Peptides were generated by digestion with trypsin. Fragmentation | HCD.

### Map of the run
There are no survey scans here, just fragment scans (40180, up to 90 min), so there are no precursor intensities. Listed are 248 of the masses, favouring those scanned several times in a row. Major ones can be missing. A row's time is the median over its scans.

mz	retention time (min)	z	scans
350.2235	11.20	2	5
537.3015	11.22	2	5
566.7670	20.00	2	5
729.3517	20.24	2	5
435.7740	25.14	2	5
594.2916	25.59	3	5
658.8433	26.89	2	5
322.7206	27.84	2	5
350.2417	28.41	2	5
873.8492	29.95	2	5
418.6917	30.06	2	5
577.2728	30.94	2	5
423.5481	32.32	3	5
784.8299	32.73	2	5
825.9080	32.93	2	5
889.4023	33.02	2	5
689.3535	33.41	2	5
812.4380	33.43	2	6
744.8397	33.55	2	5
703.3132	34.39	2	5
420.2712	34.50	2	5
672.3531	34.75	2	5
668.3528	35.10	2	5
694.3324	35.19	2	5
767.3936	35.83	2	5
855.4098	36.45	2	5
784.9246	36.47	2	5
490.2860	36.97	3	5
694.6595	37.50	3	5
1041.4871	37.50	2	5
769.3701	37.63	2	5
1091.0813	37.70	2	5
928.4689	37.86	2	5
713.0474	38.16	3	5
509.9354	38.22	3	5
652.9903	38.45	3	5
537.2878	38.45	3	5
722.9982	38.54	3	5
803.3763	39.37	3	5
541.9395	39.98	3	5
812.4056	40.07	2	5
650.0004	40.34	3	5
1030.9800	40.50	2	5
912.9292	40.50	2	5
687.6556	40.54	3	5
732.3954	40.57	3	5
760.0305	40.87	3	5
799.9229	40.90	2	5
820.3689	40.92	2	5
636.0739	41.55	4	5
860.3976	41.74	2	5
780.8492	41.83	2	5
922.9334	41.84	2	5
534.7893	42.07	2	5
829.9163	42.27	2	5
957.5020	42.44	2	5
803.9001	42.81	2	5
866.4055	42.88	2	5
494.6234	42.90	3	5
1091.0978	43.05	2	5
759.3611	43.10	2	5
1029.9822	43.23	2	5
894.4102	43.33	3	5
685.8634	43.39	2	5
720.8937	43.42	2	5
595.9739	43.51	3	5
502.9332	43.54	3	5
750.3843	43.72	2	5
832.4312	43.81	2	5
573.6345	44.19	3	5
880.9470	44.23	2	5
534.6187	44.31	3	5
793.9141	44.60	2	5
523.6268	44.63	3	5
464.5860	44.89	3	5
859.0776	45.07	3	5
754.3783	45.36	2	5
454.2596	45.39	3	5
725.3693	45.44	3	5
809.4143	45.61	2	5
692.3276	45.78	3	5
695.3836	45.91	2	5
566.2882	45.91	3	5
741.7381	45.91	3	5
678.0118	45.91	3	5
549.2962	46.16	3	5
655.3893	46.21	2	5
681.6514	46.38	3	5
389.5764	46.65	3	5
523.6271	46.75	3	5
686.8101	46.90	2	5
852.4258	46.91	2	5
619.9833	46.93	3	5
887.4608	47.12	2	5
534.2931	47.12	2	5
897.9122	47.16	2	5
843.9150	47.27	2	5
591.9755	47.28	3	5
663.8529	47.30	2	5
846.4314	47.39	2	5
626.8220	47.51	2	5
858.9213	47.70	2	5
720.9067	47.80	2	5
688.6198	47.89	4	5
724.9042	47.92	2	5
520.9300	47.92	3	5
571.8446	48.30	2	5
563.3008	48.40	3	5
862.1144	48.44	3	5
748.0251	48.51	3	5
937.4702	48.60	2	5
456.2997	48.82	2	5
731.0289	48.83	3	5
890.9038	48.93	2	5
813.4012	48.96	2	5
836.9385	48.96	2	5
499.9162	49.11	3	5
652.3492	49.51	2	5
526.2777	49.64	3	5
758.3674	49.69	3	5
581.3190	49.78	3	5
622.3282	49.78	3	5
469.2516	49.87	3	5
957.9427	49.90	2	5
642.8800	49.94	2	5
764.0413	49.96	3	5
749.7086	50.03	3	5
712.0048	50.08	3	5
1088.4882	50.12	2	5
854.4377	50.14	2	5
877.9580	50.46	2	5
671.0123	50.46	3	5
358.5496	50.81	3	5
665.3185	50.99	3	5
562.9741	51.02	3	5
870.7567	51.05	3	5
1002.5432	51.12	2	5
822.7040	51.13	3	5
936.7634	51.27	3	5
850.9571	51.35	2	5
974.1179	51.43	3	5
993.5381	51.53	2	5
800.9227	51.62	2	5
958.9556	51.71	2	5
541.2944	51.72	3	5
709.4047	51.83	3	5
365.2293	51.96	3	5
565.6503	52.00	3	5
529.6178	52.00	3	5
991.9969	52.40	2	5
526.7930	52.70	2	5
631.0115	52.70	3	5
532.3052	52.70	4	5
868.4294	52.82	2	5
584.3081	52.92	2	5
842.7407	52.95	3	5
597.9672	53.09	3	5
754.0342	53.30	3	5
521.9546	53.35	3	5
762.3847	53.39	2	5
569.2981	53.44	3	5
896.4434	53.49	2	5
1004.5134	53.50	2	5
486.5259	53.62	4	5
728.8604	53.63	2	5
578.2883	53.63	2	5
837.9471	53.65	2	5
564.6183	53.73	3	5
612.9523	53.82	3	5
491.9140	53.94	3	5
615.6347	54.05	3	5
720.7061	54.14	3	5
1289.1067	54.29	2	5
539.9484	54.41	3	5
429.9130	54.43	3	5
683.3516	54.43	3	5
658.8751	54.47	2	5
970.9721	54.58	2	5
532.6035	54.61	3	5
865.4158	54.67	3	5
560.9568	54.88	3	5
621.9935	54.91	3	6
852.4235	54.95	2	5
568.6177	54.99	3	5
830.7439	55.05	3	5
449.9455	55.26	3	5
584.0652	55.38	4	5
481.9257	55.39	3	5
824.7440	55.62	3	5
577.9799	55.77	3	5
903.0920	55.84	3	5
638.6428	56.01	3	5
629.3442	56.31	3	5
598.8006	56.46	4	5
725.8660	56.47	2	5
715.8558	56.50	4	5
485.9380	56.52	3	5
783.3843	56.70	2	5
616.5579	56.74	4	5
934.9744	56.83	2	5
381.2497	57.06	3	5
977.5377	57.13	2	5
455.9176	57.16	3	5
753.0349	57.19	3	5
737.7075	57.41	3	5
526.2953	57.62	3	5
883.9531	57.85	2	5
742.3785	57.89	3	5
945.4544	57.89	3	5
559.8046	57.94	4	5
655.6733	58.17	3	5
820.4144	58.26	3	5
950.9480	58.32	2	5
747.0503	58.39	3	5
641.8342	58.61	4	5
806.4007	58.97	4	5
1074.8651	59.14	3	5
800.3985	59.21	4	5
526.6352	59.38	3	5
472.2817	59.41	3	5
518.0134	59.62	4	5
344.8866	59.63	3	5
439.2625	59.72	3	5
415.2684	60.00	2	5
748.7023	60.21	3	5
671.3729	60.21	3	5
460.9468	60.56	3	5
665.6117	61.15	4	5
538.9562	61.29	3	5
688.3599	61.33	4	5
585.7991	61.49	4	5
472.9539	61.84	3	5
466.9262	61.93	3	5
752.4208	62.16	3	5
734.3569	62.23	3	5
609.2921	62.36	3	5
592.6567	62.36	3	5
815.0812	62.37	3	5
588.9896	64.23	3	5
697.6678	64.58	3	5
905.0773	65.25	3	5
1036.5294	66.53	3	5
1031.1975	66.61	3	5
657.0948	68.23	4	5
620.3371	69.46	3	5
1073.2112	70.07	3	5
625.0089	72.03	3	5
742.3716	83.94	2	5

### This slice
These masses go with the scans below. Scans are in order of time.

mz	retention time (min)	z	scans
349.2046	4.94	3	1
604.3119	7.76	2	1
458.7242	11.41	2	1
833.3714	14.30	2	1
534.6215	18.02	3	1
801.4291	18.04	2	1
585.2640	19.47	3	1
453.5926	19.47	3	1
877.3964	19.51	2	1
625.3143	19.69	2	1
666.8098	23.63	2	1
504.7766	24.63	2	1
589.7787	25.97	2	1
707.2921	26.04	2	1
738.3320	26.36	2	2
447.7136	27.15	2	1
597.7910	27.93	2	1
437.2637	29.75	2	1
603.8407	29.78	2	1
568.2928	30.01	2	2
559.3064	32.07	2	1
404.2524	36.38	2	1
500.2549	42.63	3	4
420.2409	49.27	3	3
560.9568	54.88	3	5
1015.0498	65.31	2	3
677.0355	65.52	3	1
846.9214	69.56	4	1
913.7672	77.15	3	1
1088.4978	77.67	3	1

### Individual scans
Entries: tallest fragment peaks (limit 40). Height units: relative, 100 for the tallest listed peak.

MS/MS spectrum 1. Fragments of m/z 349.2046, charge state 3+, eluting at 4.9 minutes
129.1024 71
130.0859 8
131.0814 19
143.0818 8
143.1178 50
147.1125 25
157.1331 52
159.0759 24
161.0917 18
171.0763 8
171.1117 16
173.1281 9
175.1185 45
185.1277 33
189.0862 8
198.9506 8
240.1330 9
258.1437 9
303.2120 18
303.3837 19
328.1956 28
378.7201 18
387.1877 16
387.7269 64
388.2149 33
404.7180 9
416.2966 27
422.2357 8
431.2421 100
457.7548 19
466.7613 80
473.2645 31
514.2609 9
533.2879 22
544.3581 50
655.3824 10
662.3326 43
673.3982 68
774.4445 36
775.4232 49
Peak annotations:
- 175.1185: y1 +R
- 303.2120: y2 +K
- 416.2966: y3 +L
- 544.3581: y4 +Q
- 673.3982: y5 +E
- 774.4445: y6 +T
- 387.7269: y6(2+)
- 431.2421: y7(2+) +S
- 466.7613: y8(2+) +A
- 185.1277: b2 +IA
- 655.3824: y5-18
- 328.1956: y5-18(2+)
- 378.7201: y6-18(2+)
- 422.2357: y7-18(2+)
- 457.7548: y8-18(2+)
- 157.1331: a2
- 131.0814: internal AS-28
- 159.0759: internal AS
- 161.0917: internal ST-28
- 171.0763: internal ST-18
- 189.0862: internal ST
Top hit: IASTEQLKR (0.99)

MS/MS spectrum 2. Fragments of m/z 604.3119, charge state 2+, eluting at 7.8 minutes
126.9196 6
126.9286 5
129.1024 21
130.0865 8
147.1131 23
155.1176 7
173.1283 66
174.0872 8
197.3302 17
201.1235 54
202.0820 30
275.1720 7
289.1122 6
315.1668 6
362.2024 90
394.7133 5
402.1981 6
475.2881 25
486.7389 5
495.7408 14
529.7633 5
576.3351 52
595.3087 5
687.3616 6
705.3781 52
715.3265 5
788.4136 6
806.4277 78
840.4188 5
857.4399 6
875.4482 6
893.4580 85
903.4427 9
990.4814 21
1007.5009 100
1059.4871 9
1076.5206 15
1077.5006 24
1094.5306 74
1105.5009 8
Peak annotations:
- 147.1131: y1 +K
- 275.1720: y2 +Q
- 362.2024: y3 +S
- 475.2881: y4 +I
- 576.3351: y5 +T
- 705.3781: y6 +E
- 806.4277: y7 +T
- 893.4580: y8 +S
- 1007.5009: y9 +N
- 1094.5306: y10 +S
- 201.1235: b2 +LS
- 315.1668: b3 +N
- 402.1981: b4 +S
- 129.1024: y1-18
- 130.0865: y1-17
- 687.3616: y6-18
- 788.4136: y7-18
- 394.7133: y7-18(2+)
- 875.4482: y8-18
- 990.4814: y9-17
- 495.7408: y9-17(2+)
- 1076.5206: y10-18
- 1077.5006: y10-17
- 715.3265: b7-18
- 173.1283: a2
- 595.3087: p-18(2+)
- 174.0872: internal SN-28
- 202.0820: internal SN
- 289.1122: internal SNS
Top hit: LSNSTETISQK (0.99)

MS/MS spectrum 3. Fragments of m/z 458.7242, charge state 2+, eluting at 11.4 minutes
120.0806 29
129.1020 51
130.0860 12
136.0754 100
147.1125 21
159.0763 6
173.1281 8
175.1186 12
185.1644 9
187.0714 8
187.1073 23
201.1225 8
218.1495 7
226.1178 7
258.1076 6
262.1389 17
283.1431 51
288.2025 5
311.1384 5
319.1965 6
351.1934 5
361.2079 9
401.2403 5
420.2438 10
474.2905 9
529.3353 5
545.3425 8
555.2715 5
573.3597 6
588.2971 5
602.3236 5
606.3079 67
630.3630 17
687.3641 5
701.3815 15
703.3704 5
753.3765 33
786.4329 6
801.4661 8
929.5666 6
Peak annotations:
- 147.1125: y1 +K
- 218.1495: y2 +A
- 319.1965: y3 +T
- 420.2438: y4 +T
- 606.3079: y6 +GE
- 753.3765: y7 +F
- 311.1384: b2 +YF
- 129.1020: y1-18
- 130.0860: y1-17
- 201.1225: y2-17
- 588.2971: y6-18
- 283.1431: a2
- 159.0763: internal GE-28
- 187.0714: internal GE
- 120.0806: immonium F
- 136.0754: immonium Y
Top hit: YFGETTAK (0.99)

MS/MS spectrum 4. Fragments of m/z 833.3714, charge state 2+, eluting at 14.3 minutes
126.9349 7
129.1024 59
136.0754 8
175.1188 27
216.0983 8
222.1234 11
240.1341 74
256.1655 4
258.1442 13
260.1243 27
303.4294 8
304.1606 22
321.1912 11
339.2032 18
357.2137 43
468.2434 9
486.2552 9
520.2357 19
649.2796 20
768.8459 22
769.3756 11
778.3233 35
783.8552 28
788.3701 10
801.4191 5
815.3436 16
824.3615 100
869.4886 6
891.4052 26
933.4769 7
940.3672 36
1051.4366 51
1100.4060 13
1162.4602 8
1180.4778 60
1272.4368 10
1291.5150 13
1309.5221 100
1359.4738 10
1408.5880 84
Peak annotations:
- 175.1188: y1 +R
- 304.1606: y2 +E
- 520.2357: y4 +SE
- 649.2796: y5 +E
- 778.3233: y6 +E
- 891.4052: y7 +L
- 1051.4366: y8 +C(+57.02)
- 1180.4778: y9 +E
- 1309.5221: y10 +E
- 1408.5880: y11 +V
- 768.8459: y12(2+) +K
- 258.1442: b2 +EK
- 357.2137: b3 +V
- 486.2552: b4 +E
- 1162.4602: y9-18
- 1291.5150: y10-18
- 240.1341: b2-18
- 339.2032: b3-18
- 468.2434: b4-18
- 824.3615: p-18(2+)
Top hit: EKVEEC(+57.02)LEESEER (0.99)

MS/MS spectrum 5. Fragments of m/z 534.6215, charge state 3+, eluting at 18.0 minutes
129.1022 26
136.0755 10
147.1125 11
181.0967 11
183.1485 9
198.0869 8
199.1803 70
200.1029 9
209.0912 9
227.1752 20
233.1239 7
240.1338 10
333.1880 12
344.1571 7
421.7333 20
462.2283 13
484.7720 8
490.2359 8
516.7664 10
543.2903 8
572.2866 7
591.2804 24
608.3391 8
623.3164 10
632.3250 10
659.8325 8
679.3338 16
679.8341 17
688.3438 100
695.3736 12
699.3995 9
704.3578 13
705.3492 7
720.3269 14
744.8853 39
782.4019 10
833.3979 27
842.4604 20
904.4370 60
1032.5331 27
Peak annotations:
- 333.1880: y3 +TGR
- 462.2283: y4 +E
- 704.3578: y6 +LE
- 833.3979: y7 +E
- 904.4370: y8 +A
- 1032.5331: y9 +K
- 516.7664: y9(2+)
- 659.8325: y12(2+) +SAQ
- 688.3438: y13(2+) +G
- 744.8853: y14(2+) +L
- 227.1752: b2 +IL
- 572.2866: y10-17(2+)
- 679.3338: y13-18(2+)
- 679.8341: y13-17(2+)
- 199.1803: a2
- 200.1029: internal AQ
- 344.1571: internal GSAQ
Top hit: ILGSAQKAELEETGR (0.99)

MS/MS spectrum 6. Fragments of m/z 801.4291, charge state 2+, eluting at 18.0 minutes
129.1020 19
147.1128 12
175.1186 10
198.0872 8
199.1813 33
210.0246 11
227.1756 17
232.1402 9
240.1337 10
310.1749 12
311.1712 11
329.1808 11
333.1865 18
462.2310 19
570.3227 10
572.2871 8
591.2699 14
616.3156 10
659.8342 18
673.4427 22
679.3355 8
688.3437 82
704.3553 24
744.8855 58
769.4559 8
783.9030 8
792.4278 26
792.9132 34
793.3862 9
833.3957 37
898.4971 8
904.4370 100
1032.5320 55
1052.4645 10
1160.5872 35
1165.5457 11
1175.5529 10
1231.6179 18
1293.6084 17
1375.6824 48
The same neutral mass as scan 5, at another charge and at about the same time. Shared peaks include scan 5's y4, y6, y7, y8, y9, y12(2+), y13(2+) and y14(2+).
Peak annotations:
- 175.1186: y1 +R
- 232.1402: y2 +G
- 333.1865: y3 +T
- 462.2310: y4 +E
- 591.2699: y5 +E
- 704.3553: y6 +L
- 833.3957: y7 +E
- 904.4370: y8 +A
- 1032.5320: y9 +K
- 1160.5872: y10 +Q
- 1231.6179: y11 +A
- 616.3156: y11(2+)
- 659.8342: y12(2+) +S
- 1375.6824: y13 +G
- 688.3437: y13(2+)
- 744.8855: y14(2+) +L
- 227.1756: b2 +IL
- 570.3227: b6
- 769.4559: b8 +KA
- 898.4971: b9 +E
- 572.2871: y10-17(2+)
- 679.3355: y13-18(2+)
- 199.1813: a2
- 792.4278: p-18(2+)
- 792.9132: p-17(2+)
- 311.1712: internal KAE-18
- 329.1808: internal KAE
Top hit: ILGSAQKAELEETGR (0.99)

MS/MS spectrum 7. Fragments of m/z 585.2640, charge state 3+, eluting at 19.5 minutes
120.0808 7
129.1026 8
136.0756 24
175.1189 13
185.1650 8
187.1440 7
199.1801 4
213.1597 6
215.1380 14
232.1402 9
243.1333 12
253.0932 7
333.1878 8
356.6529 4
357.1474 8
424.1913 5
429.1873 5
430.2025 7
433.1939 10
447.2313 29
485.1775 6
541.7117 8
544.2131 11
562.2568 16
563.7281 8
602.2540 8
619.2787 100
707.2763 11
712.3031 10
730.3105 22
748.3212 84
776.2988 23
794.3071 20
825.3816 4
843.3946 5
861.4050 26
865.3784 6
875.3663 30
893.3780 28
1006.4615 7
Peak annotations:
- 175.1189: y1 +R
- 232.1402: y2 +G
- 333.1878: y3 +T
- 447.2313: y4 +N
- 562.2568: y5 +D
- 619.2787: y6 +G
- 748.3212: y7 +E
- 861.4050: y8 +L
- 429.1873: b3 +YQH
- 544.2131: b4 +D
- 707.2763: b5 +Y
- 794.3071: b6 +S
- 893.3780: b7 +V
- 1006.4615: b8 +L
- 430.2025: y4-17
- 602.2540: y6-17
- 730.3105: y7-18
- 843.3946: y8-18
- 776.2988: b6-18
- 875.3663: b7-18
- 865.3784: a7
- 185.1650: internal VL-28
- 213.1597: internal VL
- 215.1380: internal LE-28
- 243.1333: internal LE
- 253.0932: internal HD
- 136.0756: immonium Y
Top hit: YQHDYSVLEGDNTGR (0.99)

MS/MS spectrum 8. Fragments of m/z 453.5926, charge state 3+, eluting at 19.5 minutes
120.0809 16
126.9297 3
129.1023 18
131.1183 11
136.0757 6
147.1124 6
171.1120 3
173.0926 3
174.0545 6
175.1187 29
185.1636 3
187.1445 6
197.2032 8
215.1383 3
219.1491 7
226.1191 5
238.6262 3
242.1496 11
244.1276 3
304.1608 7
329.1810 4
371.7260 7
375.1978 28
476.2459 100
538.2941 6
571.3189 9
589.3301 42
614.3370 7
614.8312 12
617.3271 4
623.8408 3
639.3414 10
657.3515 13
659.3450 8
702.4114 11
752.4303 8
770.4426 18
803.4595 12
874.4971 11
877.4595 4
Peak annotations:
- 175.1187: y1 +R
- 304.1608: y2 +E
- 375.1978: y3 +A
- 476.2459: y4 +T
- 238.6262: y4(2+)
- 589.3301: y5 +L
- 702.4114: y6 +L
- 803.4595: y7 +T
- 874.4971: y8 +A
- 242.1496: b2 +LQ
- 657.3515: b6
- 329.1810: b6(2+)
- 770.4426: b7 +L
- 571.3189: y5-18
- 614.3370: y11-18(2+)
- 614.8312: y11-17(2+)
- 538.2941: b5-18
- 639.3414: b6-18
- 752.4303: b7-18
- 173.0926: internal AT
- 187.1445: internal TL-28
- 215.1383: internal TL
- 244.1276: internal DK
Top hit: LQDKATLLTAER (0.99)

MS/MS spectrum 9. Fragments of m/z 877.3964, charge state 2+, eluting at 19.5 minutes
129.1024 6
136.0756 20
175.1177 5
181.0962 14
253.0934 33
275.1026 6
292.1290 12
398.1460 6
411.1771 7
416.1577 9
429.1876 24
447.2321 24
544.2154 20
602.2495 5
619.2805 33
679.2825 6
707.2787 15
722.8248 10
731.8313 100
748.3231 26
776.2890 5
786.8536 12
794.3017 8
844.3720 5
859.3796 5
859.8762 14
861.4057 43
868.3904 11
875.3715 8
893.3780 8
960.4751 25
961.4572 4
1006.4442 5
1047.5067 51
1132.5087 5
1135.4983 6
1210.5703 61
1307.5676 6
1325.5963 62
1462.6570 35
The same neutral mass as scan 7, in a different charge state and at about the same time. Shared peaks include that scan's b4, b5, b7, y1, y4, y6, y7 and y8.
Peak annotations:
- 175.1177: y1 +R
- 447.2321: y4 +NTG
- 619.2805: y6 +GD
- 748.3231: y7 +E
- 861.4057: y8 +L
- 960.4751: y9 +V
- 1047.5067: y10 +S
- 1210.5703: y11 +Y
- 1325.5963: y12 +D
- 1462.6570: y13 +H
- 731.8313: y13(2+)
- 292.1290: b2 +YQ
- 429.1876: b3 +H
- 544.2154: b4 +D
- 707.2787: b5 +Y
- 893.3780: b7 +SV
- 1135.4983: b9 +LE
- 602.2495: y6-17
- 844.3720: y8-17
- 722.8248: y13-18(2+)
- 786.8536: y14-18(2+)
- 275.1026: b2-17
- 411.1771: b3-18
- 875.3715: b7-18
- 679.2825: a5
- 868.3904: p-18(2+)
- 253.0934: internal HD
- 416.1577: internal HDY
- 136.0756: immonium Y
Top hit: YQHDYSVLEGDNTGR (0.99)

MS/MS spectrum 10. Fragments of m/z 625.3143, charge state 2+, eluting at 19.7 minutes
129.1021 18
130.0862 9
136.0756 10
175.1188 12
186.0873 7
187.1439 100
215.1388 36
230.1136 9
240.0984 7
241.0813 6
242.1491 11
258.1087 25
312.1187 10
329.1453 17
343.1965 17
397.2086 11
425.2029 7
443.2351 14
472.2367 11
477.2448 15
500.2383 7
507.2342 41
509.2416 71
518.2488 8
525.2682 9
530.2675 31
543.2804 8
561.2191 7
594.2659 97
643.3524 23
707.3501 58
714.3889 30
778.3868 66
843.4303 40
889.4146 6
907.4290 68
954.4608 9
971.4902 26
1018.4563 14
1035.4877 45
Peak annotations:
- 175.1188: y1 +R
- 507.2342: y4 +GM(+15.99)Q
- 594.2659: y5 +S
- 707.3501: y6 +L
- 778.3868: y7 +A
- 907.4290: y8 +E
- 1035.4877: y9 +Q
- 518.2488: y9(2+)
- 215.1388: b2 +TL
- 343.1965: b3 +Q
- 472.2367: b4 +E
- 543.2804: b5 +A
- 443.2351: y4-64
- 530.2675: y5-64
- 643.3524: y6-64
- 714.3889: y7-64
- 843.4303: y8-64
- 889.4146: y8-18
- 971.4902: y9-64
- 1018.4563: y9-17
- 509.2416: y9-18(2+)
- 525.2682: b5-18
- 187.1439: a2
- 230.1136: internal QE-28
- 240.0984: internal QE-18
- 242.1491: internal LQ
- 258.1087: internal QE
- 329.1453: internal QEA
Top hit: TLQEALSGM(+15.99)QR (0.99)

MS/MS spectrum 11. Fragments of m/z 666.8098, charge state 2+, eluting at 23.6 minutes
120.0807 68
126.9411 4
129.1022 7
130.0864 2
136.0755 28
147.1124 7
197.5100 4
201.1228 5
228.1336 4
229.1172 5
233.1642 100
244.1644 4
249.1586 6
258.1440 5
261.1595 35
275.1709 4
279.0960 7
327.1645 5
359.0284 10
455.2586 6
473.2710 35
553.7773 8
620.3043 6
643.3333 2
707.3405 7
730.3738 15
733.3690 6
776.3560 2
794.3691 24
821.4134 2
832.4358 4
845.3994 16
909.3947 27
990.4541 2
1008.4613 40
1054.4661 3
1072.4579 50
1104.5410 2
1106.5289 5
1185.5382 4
Peak annotations:
- 147.1124: y1 +K
- 275.1709: y2 +Q
- 473.2710: y4 +PT
- 620.3043: y5 +M(+15.99)
- 707.3405: y6 +S
- 794.3691: y7 +S
- 909.3947: y8 +D
- 1072.4579: y9 +Y
- 1185.5382: y10 +L
- 261.1595: b2 +FL
- 129.1022: y1-18
- 130.0864: y1-17
- 258.1440: y2-17
- 455.2586: y4-18
- 730.3738: y7-64
- 776.3560: y7-18
- 845.3994: y8-64
- 1008.4613: y9-64
- 233.1642: a2
- 279.0960: internal YD
- 327.1645: internal PTQ
- 120.0807: immonium F
- 136.0755: immonium Y
Top hit: FLYDSSM(+15.99)PTQK (0.99)

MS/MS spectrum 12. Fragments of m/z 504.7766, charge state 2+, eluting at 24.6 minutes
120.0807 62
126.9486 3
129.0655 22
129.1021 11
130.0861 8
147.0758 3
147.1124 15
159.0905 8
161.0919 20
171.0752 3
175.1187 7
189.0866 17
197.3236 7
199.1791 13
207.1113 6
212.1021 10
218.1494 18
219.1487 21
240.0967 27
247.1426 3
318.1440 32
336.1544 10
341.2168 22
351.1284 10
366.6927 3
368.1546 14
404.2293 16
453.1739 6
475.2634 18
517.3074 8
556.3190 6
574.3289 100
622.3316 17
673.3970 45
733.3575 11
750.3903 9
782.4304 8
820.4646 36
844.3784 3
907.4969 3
Peak annotations:
- 175.1187: y1 +R
- 517.3074: y4 +TLQ
- 574.3289: y5 +G
- 673.3970: y6 +V
- 820.4646: y7 +F
- 907.4969: y8 +S
- 189.0866: b2 +TS
- 336.1544: b3 +F
- 556.3190: y5-18
- 171.0752: b2-18
- 318.1440: b3-18
- 161.0919: a2
- 219.1487: internal FV-28
- 247.1426: internal FV
- 120.0807: immonium F
Top hit: TSFVGTLQR (0.99)

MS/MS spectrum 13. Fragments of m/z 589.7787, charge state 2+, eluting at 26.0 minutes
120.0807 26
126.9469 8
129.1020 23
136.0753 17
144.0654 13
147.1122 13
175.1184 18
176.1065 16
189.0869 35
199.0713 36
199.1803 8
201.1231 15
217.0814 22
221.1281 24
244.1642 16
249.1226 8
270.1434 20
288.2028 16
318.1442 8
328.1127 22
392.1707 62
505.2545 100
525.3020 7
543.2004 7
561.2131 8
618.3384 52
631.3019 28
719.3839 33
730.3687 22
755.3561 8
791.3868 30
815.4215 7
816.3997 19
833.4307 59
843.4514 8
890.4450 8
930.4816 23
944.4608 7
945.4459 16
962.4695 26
Peak annotations:
- 175.1184: y1 +R
- 392.1707: y3 +GC(+57.02)
- 505.2545: y4 +L
- 618.3384: y5 +I
- 719.3839: y6 +T
- 833.4307: y7 +N
- 962.4695: y8 +E
- 217.0814: b2 +DT
- 561.2131: b5 +ENT
- 815.4215: y7-18
- 816.3997: y7-17
- 944.4608: y8-18
- 945.4459: y8-17
- 199.0713: b2-18
- 328.1127: b3-18
- 543.2004: b5-18
- 189.0869: a2
Top hit: DTENTILGC(+57.02)R (0.99)

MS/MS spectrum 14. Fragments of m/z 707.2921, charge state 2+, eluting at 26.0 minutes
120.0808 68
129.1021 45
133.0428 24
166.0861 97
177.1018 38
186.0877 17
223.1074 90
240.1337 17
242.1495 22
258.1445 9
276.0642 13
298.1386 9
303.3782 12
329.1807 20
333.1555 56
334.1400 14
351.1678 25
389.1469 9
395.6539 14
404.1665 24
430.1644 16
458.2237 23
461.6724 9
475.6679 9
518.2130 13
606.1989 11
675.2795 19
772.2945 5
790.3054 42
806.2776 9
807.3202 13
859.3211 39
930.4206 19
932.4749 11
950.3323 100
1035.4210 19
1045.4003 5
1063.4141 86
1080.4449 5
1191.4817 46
Peak annotations:
- 166.0861: y1 +F
- 223.1074: y2 +G
- 351.1678: y3 +Q
- 258.1445: b2 +KE
- 329.1807: b3 +A
- 458.2237: b4 +E
- 675.2795: b6 +GC(+57.02)
- 790.3054: b7 +D
- 395.6539: b7(2+)
- 950.3323: b8 +C(+57.02)
- 475.6679: b8(2+)
- 1063.4141: b9 +L
- 1191.4817: b10 +Q
- 333.1555: y3-18
- 334.1400: y3-17
- 240.1337: b2-18
- 772.2945: b7-18
- 1045.4003: b9-18
- 1035.4210: a9
- 186.0877: internal QG
- 242.1495: internal LQ
- 276.0642: internal C(+57.02)D
- 389.1469: internal DC(+57.02)L
- 120.0808: immonium F
- 133.0428: immonium C(cam)
Top hit: KEAEGC(+57.02)DC(+57.02)LQGF (0.99)

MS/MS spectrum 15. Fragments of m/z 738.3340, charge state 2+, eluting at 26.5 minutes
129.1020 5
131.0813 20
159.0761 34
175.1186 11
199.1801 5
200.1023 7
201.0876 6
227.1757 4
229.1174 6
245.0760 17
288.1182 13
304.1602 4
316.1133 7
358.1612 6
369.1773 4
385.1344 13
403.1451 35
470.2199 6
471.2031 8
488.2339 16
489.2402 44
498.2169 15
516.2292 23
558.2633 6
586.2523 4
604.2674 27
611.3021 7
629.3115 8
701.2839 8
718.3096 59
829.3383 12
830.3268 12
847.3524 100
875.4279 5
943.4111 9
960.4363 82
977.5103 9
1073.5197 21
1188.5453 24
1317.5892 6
Peak annotations: -
Top hit: unassigned

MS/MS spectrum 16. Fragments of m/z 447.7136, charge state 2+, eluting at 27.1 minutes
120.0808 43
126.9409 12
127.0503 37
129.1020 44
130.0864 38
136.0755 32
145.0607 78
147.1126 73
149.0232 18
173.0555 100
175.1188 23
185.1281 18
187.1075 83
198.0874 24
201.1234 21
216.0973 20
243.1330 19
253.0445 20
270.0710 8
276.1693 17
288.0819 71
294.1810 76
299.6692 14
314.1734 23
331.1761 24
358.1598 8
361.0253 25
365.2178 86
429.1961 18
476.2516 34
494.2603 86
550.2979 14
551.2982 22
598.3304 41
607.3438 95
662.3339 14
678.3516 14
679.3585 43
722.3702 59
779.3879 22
Peak annotations:
- 147.1126: y1 +K
- 294.1810: y2 +F
- 365.2178: y3 +A
- 494.2603: y4 +E
- 607.3438: y5 +L
- 722.3702: y6 +D
- 779.3879: y7 +G
- 173.0555: b2 +DG
- 288.0819: b3 +D
- 129.1020: y1-18
- 130.0864: y1-17
- 276.1693: y2-18
- 476.2516: y4-18
- 270.0710: b3-18
- 145.0607: a2
- 243.1330: internal LE
- 314.1734: internal LEA
- 358.1598: internal DLE
- 429.1961: internal DLEA
- 120.0808: immonium F
Top hit: DGDLEAFK (0.99)

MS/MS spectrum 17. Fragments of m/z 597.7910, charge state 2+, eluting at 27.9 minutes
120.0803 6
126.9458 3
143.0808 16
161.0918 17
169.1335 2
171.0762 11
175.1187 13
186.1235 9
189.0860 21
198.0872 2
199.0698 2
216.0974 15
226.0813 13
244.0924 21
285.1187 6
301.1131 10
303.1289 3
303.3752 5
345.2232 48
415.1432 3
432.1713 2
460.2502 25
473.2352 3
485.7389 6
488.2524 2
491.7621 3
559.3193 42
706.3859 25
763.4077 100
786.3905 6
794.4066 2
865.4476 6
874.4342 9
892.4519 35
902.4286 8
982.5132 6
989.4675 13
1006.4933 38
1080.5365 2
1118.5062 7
Peak annotations:
- 175.1187: y1 +R
- 345.2232: y3 +GL
- 460.2502: y4 +D
- 559.3193: y5 +V
- 706.3859: y6 +F
- 763.4077: y7 +G
- 892.4519: y8 +E
- 1006.4933: y9 +N
- 189.0860: b2 +ST
- 303.1289: b3 +N
- 432.1713: b4 +E
- 874.4342: y8-18
- 989.4675: y9-17
- 171.0762: b2-18
- 285.1187: b3-18
- 415.1432: b4-17
- 161.0918: a2
- 198.0872: internal TN-18
- 216.0974: internal TN
- 226.0813: internal NE-18
- 244.0924: internal NE
- 301.1131: internal NEG
- 120.0803: immonium F
Top hit: STNEGFVDGLR (0.99)

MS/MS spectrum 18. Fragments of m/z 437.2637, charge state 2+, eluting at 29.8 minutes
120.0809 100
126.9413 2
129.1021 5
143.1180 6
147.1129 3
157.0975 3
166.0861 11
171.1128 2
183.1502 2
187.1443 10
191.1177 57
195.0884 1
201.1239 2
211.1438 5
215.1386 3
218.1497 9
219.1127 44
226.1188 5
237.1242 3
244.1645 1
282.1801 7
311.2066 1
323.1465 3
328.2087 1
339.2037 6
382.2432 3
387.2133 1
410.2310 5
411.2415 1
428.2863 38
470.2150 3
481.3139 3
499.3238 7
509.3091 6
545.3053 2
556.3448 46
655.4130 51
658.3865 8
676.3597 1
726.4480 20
Peak annotations:
- 147.1129: y1 +K
- 218.1497: y2 +A
- 428.2863: y4 +PL
- 499.3238: y5 +A
- 556.3448: y6 +G
- 655.4130: y7 +V
- 328.2087: y7(2+)
- 726.4480: y8 +A
- 219.1127: b2 +FA
- 129.1021: y1-18
- 201.1239: y2-17
- 191.1177: a2
- 143.1180: internal AV-28
- 157.0975: internal VG
- 171.1128: internal AV
- 183.1502: internal PL-28
- 211.1438: internal PL
- 226.1188: internal GAP
- 282.1801: internal APL
- 339.2037: internal GAPL
- 120.0809: immonium F
Top hit: FAVGAPLAK (0.99)

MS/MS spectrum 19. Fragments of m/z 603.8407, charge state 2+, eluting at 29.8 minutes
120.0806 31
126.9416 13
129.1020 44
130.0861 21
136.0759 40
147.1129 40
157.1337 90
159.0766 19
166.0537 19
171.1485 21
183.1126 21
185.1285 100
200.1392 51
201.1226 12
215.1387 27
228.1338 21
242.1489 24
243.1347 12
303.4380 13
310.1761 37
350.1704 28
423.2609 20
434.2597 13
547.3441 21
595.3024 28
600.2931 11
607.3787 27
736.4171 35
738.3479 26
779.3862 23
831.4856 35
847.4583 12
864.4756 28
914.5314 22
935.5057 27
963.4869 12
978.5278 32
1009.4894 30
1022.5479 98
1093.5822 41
Peak annotations:
- 147.1129: y1 +K
- 310.1761: y2 +Y
- 423.2609: y3 +L
- 607.3787: y5 +AL
- 736.4171: y6 +E
- 864.4756: y7 +Q
- 935.5057: y8 +A
- 1022.5479: y9 +S
- 1093.5822: y10 +A
- 185.1285: b2 +IA
- 600.2931: b6
- 129.1020: y1-18
- 130.0861: y1-17
- 847.4583: y7-17
- 157.1337: a2
- 159.0766: internal AS
- 136.0759: immonium Y
Top hit: IASAQEALLYK (0.99)

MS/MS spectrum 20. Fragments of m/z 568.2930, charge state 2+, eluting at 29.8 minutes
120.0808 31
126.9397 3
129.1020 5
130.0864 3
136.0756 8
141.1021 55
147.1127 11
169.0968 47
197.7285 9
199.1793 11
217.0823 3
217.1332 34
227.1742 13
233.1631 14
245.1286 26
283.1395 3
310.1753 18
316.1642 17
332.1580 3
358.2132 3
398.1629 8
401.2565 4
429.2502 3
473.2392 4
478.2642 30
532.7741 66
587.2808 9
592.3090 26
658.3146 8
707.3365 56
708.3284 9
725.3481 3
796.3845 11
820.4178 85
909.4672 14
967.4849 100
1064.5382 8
Peak annotations:
- 147.1127: y1 +K
- 310.1753: y2 +Y
- 478.2642: y4 +PA
- 592.3090: y5 +N
- 707.3365: y6 +D
- 820.4178: y7 +I
- 967.4849: y8 +F
- 1064.5382: y9 +P
- 532.7741: y9(2+)
- 169.0968: b2 +AP
- 316.1642: b3 +F
- 429.2502: b4 +I
- 658.3146: b6 +DN
- 129.1020: y1-18
- 130.0864: y1-17
- 141.1021: a2
- 401.2565: a4
- 217.1332: internal PF-28
- 245.1286: internal PF
- 283.1395: internal NPA
- 332.1580: internal PAY
- 358.2132: internal PFI
- 398.1629: internal DNPA
- 473.2392: internal PFID
- 587.2808: internal PFIDN
- 120.0808: immonium F
- 136.0756: immonium Y
Top hit: APFIDNPAYK (0.99)

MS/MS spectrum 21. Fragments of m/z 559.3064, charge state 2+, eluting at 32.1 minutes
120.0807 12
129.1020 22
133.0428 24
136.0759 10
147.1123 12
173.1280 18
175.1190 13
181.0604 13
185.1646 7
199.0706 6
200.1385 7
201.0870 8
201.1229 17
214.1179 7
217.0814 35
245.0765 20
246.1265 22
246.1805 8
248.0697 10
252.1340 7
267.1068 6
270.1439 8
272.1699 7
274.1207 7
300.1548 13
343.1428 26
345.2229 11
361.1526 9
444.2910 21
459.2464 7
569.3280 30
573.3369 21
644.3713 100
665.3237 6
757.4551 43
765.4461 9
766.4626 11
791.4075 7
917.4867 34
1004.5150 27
Peak annotations:
- 175.1190: y1 +R
- 345.2229: y3 +GI
- 444.2910: y4 +V
- 573.3369: y5 +E
- 644.3713: y6 +A
- 757.4551: y7 +I
- 917.4867: y8 +C(+57.02)
- 459.2464: y8(2+)
- 1004.5150: y9 +S
- 201.1229: b2 +LS
- 361.1526: b3 +C(+57.02)
- 343.1428: b3-18
- 173.1280: a2
- 201.0870: internal AE
- 246.1265: internal C(+57.02)I-28
- 248.0697: internal SC(+57.02)
- 274.1207: internal C(+57.02)I
- 300.1548: internal AEV
- 133.0428: immonium C(cam)
Top hit: LSC(+57.02)IAEVGIR (0.99)

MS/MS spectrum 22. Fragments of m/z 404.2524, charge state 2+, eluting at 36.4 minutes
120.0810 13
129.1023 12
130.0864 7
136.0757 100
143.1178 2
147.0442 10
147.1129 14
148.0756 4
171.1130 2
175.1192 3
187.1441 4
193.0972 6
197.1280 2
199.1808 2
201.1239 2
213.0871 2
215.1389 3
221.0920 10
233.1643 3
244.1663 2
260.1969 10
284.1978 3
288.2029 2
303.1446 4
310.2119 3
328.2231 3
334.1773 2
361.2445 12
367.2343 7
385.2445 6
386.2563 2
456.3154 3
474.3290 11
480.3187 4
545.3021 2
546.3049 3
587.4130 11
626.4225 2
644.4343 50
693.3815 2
Peak annotations:
- 147.1129: y1 +K
- 260.1969: y2 +L
- 361.2445: y3 +T
- 474.3290: y4 +L
- 587.4130: y5 +L
- 644.4343: y6 +G
- 221.0920: b2 +YG
- 334.1773: b3 +L
- 129.1023: y1-18
- 130.0864: y1-17
- 456.3154: y4-18
- 626.4225: y6-18
- 193.0972: a2
- 143.1178: internal GL-28
- 171.1130: internal GL
- 187.1441: internal LT-28
- 197.1280: internal LT-18
- 215.1389: internal LT
- 284.1978: internal GLL
- 310.2119: internal LLT-18
- 328.2231: internal LLT
- 385.2445: internal GLLT
- 136.0757: immonium Y
Top hit: YGLLTLK (0.95)

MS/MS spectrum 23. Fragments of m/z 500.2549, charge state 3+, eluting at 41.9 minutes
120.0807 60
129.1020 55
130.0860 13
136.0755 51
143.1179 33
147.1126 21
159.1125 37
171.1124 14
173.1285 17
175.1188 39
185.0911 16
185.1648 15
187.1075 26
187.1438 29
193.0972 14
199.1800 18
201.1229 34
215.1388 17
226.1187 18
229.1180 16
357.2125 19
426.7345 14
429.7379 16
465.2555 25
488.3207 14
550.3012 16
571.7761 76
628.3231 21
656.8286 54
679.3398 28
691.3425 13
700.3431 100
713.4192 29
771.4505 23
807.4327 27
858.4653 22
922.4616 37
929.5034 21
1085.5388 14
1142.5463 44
Peak annotations:
- 175.1188: y1 +R
- 550.3012: y4 +EVF
- 679.3398: y5 +E
- 807.4327: y6 +K
- 922.4616: y7 +D
- 1142.5463: y9 +GY
- 571.7761: y9(2+)
- 628.3231: y10(2+) +I
- 656.8286: y11(2+) +G
- 700.3431: y12(2+) +S
- 187.1075: b2 +VS
- 357.2125: b4 +GI
- 691.3425: y12-18(2+)
- 226.1187: b3-18
- 159.1125: a2
- 143.1179: internal GI-28
- 171.1124: internal GI
- 201.1229: internal EV-28
- 229.1180: internal EV
- 120.0807: immonium F
- 136.0755: immonium Y
Top hit: VSGIGYDKEEVFR (0.99)

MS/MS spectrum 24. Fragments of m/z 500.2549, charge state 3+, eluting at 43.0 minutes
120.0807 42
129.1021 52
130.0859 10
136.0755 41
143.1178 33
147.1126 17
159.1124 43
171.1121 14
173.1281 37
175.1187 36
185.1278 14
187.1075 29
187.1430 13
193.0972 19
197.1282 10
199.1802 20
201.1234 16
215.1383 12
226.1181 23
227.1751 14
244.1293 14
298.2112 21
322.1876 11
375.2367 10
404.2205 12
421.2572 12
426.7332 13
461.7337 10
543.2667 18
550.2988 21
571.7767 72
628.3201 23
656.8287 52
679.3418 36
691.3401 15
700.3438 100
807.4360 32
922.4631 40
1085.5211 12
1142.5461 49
Same precursor as scan 23. Shared peaks include scan 23's y5, y6, y7, y9, y9(2+), y10(2+), y11(2+) and y12(2+).
Peak annotations:
- 175.1187: y1 +R
- 322.1876: y2 +F
- 421.2572: y3 +V
- 550.2988: y4 +E
- 679.3418: y5 +E
- 807.4360: y6 +K
- 404.2205: y6(2+)
- 922.4631: y7 +D
- 461.7337: y7(2+)
- 1085.5211: y8 +Y
- 543.2667: y8(2+)
- 1142.5461: y9 +G
- 571.7767: y9(2+)
- 628.3201: y10(2+) +I
- 656.8287: y11(2+) +G
- 700.3438: y12(2+) +S
- 187.1075: b2 +VS
- 244.1293: b3 +G
- 691.3401: y12-18(2+)
- 226.1181: b3-18
- 159.1124: a2
- 143.1178: internal GI-28
- 171.1121: internal GI
- 120.0807: immonium F
- 136.0755: immonium Y
Top hit: VSGIGYDKEEVFR (0.99)

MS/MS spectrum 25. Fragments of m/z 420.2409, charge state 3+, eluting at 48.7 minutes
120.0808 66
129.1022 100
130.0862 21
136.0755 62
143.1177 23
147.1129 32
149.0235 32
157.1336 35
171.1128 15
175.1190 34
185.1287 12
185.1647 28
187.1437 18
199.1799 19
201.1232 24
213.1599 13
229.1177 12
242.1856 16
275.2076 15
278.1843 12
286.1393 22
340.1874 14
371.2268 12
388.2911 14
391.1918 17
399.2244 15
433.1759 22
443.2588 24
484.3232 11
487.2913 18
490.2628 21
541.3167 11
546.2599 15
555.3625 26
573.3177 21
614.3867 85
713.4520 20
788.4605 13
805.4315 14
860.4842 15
Peak annotations:
- 147.1129: y1 +K
- 275.2076: y2 +K
- 388.2911: y3 +L
- 614.3867: y5 +PE
- 713.4520: y6 +V
- 860.4842: y7 +M(+15.99)
- 487.2913: y8(2+) +I
- 573.3177: y10(2+) +GD
- 171.1128: b2 +LG
- 286.1393: b3 +D
- 399.2244: b4 +I
- 546.2599: b5 +M(+15.99)
- 129.1022: y1-18
- 130.0862: y1-17
- 541.3167: y10-64(2+)
- 143.1177: a2
- 371.2268: a4
- 340.1874: internal PEL
- 433.1759: internal GDIM(+15.99)
Top hit: LGDIM(+15.99)VPELKK (0.99)

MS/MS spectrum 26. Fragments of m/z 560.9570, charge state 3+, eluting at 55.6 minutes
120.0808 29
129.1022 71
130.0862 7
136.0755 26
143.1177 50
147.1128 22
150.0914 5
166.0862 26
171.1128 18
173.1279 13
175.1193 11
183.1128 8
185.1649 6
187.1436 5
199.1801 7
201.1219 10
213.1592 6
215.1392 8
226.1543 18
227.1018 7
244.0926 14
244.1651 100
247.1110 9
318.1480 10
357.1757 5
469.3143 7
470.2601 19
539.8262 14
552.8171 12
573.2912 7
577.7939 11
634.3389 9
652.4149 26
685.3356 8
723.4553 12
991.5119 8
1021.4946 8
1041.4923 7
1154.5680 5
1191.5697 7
Peak annotations:
- 147.1128: y1 +K
- 244.1651: y2 +P
- 470.2601: y4 +PE
- 991.5119: y9
- 577.7939: y10(2+) +Y
- 634.3389: y11(2+) +I
- 171.1128: b2 +GL
- 129.1022: y1-18
- 130.0862: y1-17
- 226.1543: y2-18
- 143.1177: a2
- 185.1649: internal LV-28
- 213.1592: internal LV
- 227.1018: internal PE
- 244.0926: internal NE
- 357.1757: internal LNE
- 136.0755: immonium Y
Top hit: GLNEIYGHDLVPEPK (0.99)

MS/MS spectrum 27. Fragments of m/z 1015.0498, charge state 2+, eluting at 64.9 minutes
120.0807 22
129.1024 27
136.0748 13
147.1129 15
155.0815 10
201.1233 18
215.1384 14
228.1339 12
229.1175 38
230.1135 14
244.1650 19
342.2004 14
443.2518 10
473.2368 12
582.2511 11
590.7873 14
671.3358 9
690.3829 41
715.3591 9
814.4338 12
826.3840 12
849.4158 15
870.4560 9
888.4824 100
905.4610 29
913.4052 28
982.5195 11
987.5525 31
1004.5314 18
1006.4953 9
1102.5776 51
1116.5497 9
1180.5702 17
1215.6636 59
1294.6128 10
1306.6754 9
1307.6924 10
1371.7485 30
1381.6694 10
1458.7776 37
Peak annotations:
- 147.1129: y1 +K
- 690.3829: y6
- 888.4824: y8 +PT
- 987.5525: y9 +V
- 1102.5776: y10 +D
- 1215.6636: y11 +I
- 1371.7485: y13 +GV
- 1458.7776: y14 +S
- 229.1175: b2 +VE
- 342.2004: b3 +I
- 443.2518: b4 +T
- 715.3591: b7 +QSG
- 814.4338: b8 +V
- 129.1024: y1-18
- 201.1233: a2
- 215.1384: internal IT
- 230.1135: internal TQ
- 473.2368: internal PFEV
- 671.3358: internal PTPFEV
- 120.0807: immonium F
Top hit: VEITQSGVIDVPTPFEVAK (0.99)

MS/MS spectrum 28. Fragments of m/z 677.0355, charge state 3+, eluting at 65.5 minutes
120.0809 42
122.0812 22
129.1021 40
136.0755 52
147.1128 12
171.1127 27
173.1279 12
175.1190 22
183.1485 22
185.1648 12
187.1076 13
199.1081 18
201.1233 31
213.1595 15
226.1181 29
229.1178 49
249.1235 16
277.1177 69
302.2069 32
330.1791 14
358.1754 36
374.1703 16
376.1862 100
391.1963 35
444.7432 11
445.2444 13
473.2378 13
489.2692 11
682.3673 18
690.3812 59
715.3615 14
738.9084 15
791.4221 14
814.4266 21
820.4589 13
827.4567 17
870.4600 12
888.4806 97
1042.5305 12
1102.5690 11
Same neutral mass as scan 27, at another charge. Shared peaks include that scan's b2, b7, b8, y1, y6, y8 and y10.
Peak annotations:
- 147.1128: y1 +K
- 690.3812: y6
- 791.4221: y7 +T
- 888.4806: y8 +P
- 444.7432: y8(2+)
- 1102.5690: y10 +DV
- 229.1178: b2 +VE
- 715.3615: b7
- 814.4266: b8 +V
- 1042.5305: b10 +ID
- 129.1021: y1-18
- 870.4600: y8-18
- 201.1233: a2
- 358.1754: internal FEV-18
- 374.1703: internal PFE
- 376.1862: internal FEV
- 473.2378: internal PFEV
- 120.0809: immonium F
Top hit: VEITQSGVIDVPTPFEVAK (0.99)

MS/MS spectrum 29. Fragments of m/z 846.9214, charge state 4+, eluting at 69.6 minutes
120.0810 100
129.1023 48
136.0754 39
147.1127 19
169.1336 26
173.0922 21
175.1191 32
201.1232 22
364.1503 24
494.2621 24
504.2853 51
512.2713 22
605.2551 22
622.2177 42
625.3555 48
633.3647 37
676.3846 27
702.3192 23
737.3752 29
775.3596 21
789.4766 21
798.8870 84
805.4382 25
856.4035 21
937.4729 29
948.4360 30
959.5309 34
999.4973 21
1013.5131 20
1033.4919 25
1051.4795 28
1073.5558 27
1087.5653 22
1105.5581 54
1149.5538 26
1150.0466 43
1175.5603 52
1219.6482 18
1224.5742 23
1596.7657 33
Peak annotations:
- 175.1191: y1 +R
- 676.3846: y5
- 789.4766: y6 +I
- 1219.6482: y10
- 504.2853: y12(3+) +YK
- 1013.5131: y17(2+)
- 1105.5581: y19(2+) +PS
- 737.3752: y19(3+)
- 605.2551: b6
- 1175.5603: b11
- 1073.5558: y19-64(2+)
- 1596.7657: b29-18(2+)
- 120.0810: immonium F
- 136.0754: immonium Y
Top hit: AAFDEAVKDLDPSGNESQYKESTLIM(+15.99)QLLR (0.90)

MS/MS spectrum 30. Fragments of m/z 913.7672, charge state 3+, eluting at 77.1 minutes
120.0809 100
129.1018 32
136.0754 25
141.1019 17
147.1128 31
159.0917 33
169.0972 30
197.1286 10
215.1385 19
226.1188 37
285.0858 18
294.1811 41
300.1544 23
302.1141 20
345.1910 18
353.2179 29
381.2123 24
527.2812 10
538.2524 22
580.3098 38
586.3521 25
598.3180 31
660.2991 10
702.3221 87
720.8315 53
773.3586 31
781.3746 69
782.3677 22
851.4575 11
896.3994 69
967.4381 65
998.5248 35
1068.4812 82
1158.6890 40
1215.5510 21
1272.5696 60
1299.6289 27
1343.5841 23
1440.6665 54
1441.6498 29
Peak annotations:
- 147.1128: y1 +K
- 294.1811: y2 +F
- 538.2524: y4 +ED
- 781.3746: y7 +GSV
- 896.3994: y8 +D
- 967.4381: y9 +A
- 1068.4812: y10 +T
- 1215.5510: y11 +F
- 1272.5696: y12 +G
- 1440.6665: y14 +PA
- 720.8315: y14(2+)
- 300.1544: b3 +ELG
- 527.2812: b5 +VQ
- 598.3180: b6 +A
- 851.4575: b9 +PVG
- 998.5248: b10 +F
- 1299.6289: b12 +WD
- 129.1018: y1-18
- 381.2123: b4-18
- 580.3098: b6-18
- 215.1385: a2
- 141.1019: internal AP-28
- 169.0972: internal AP
- 197.1286: internal PV
- 226.1188: internal PAG
- 302.1141: internal WD
- 702.3221: internal PVGFWD
- 120.0809: immonium F
- 159.0917: immonium W
Top hit: ELGVQAPVGFWDPAGFTADGSVEDFK (0.99)

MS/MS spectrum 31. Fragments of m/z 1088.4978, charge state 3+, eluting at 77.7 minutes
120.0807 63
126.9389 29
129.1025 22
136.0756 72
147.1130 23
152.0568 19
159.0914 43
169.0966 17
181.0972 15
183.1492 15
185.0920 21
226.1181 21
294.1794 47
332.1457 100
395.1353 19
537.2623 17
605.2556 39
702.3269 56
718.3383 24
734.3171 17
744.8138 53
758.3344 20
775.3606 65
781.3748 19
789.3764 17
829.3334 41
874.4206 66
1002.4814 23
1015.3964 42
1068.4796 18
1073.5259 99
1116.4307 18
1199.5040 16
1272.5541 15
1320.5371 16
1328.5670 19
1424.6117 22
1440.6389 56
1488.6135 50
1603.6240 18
Peak annotations: -
Top hit: no peptide assigned

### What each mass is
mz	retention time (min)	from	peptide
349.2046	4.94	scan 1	IASTEQLKR
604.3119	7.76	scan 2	LSNSTETISQK
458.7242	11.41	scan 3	YFGETTAK
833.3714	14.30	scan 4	EKVEEC(+57.02)LEESEER
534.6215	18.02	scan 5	ILGSAQKAELEETGR
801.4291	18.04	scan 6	ILGSAQKAELEETGR
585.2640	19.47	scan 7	YQHDYSVLEGDNTGR
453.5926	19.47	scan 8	LQDKATLLTAER
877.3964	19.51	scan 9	YQHDYSVLEGDNTGR
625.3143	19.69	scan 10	TLQEALSGM(+15.99)QR
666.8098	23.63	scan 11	FLYDSSM(+15.99)PTQK
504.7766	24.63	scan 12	TSFVGTLQR
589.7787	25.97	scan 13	DTENTILGC(+57.02)R
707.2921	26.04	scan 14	KEAEGC(+57.02)DC(+57.02)LQGF
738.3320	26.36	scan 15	unknown
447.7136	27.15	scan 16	DGDLEAFK
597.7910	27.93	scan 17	STNEGFVDGLR
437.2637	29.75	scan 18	FAVGAPLAK
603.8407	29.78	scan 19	IASAQEALLYK
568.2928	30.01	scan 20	APFIDNPAYK
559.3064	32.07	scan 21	LSC(+57.02)IAEVGIR
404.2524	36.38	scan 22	YGLLTLK
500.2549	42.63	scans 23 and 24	VSGIGYDKEEVFR
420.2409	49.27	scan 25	LGDIM(+15.99)VPELKK
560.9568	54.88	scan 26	GLNEIYGHDLVPEPK
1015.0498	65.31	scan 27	VEITQSGVIDVPTPFEVAK
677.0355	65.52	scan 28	VEITQSGVIDVPTPFEVAK
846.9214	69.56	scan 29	AAFDEAVKDLDPSGNESQYKESTLIM(+15.99)QLLR
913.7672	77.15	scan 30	ELGVQAPVGFWDPAGFTADGSVEDFK
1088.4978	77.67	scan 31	unknown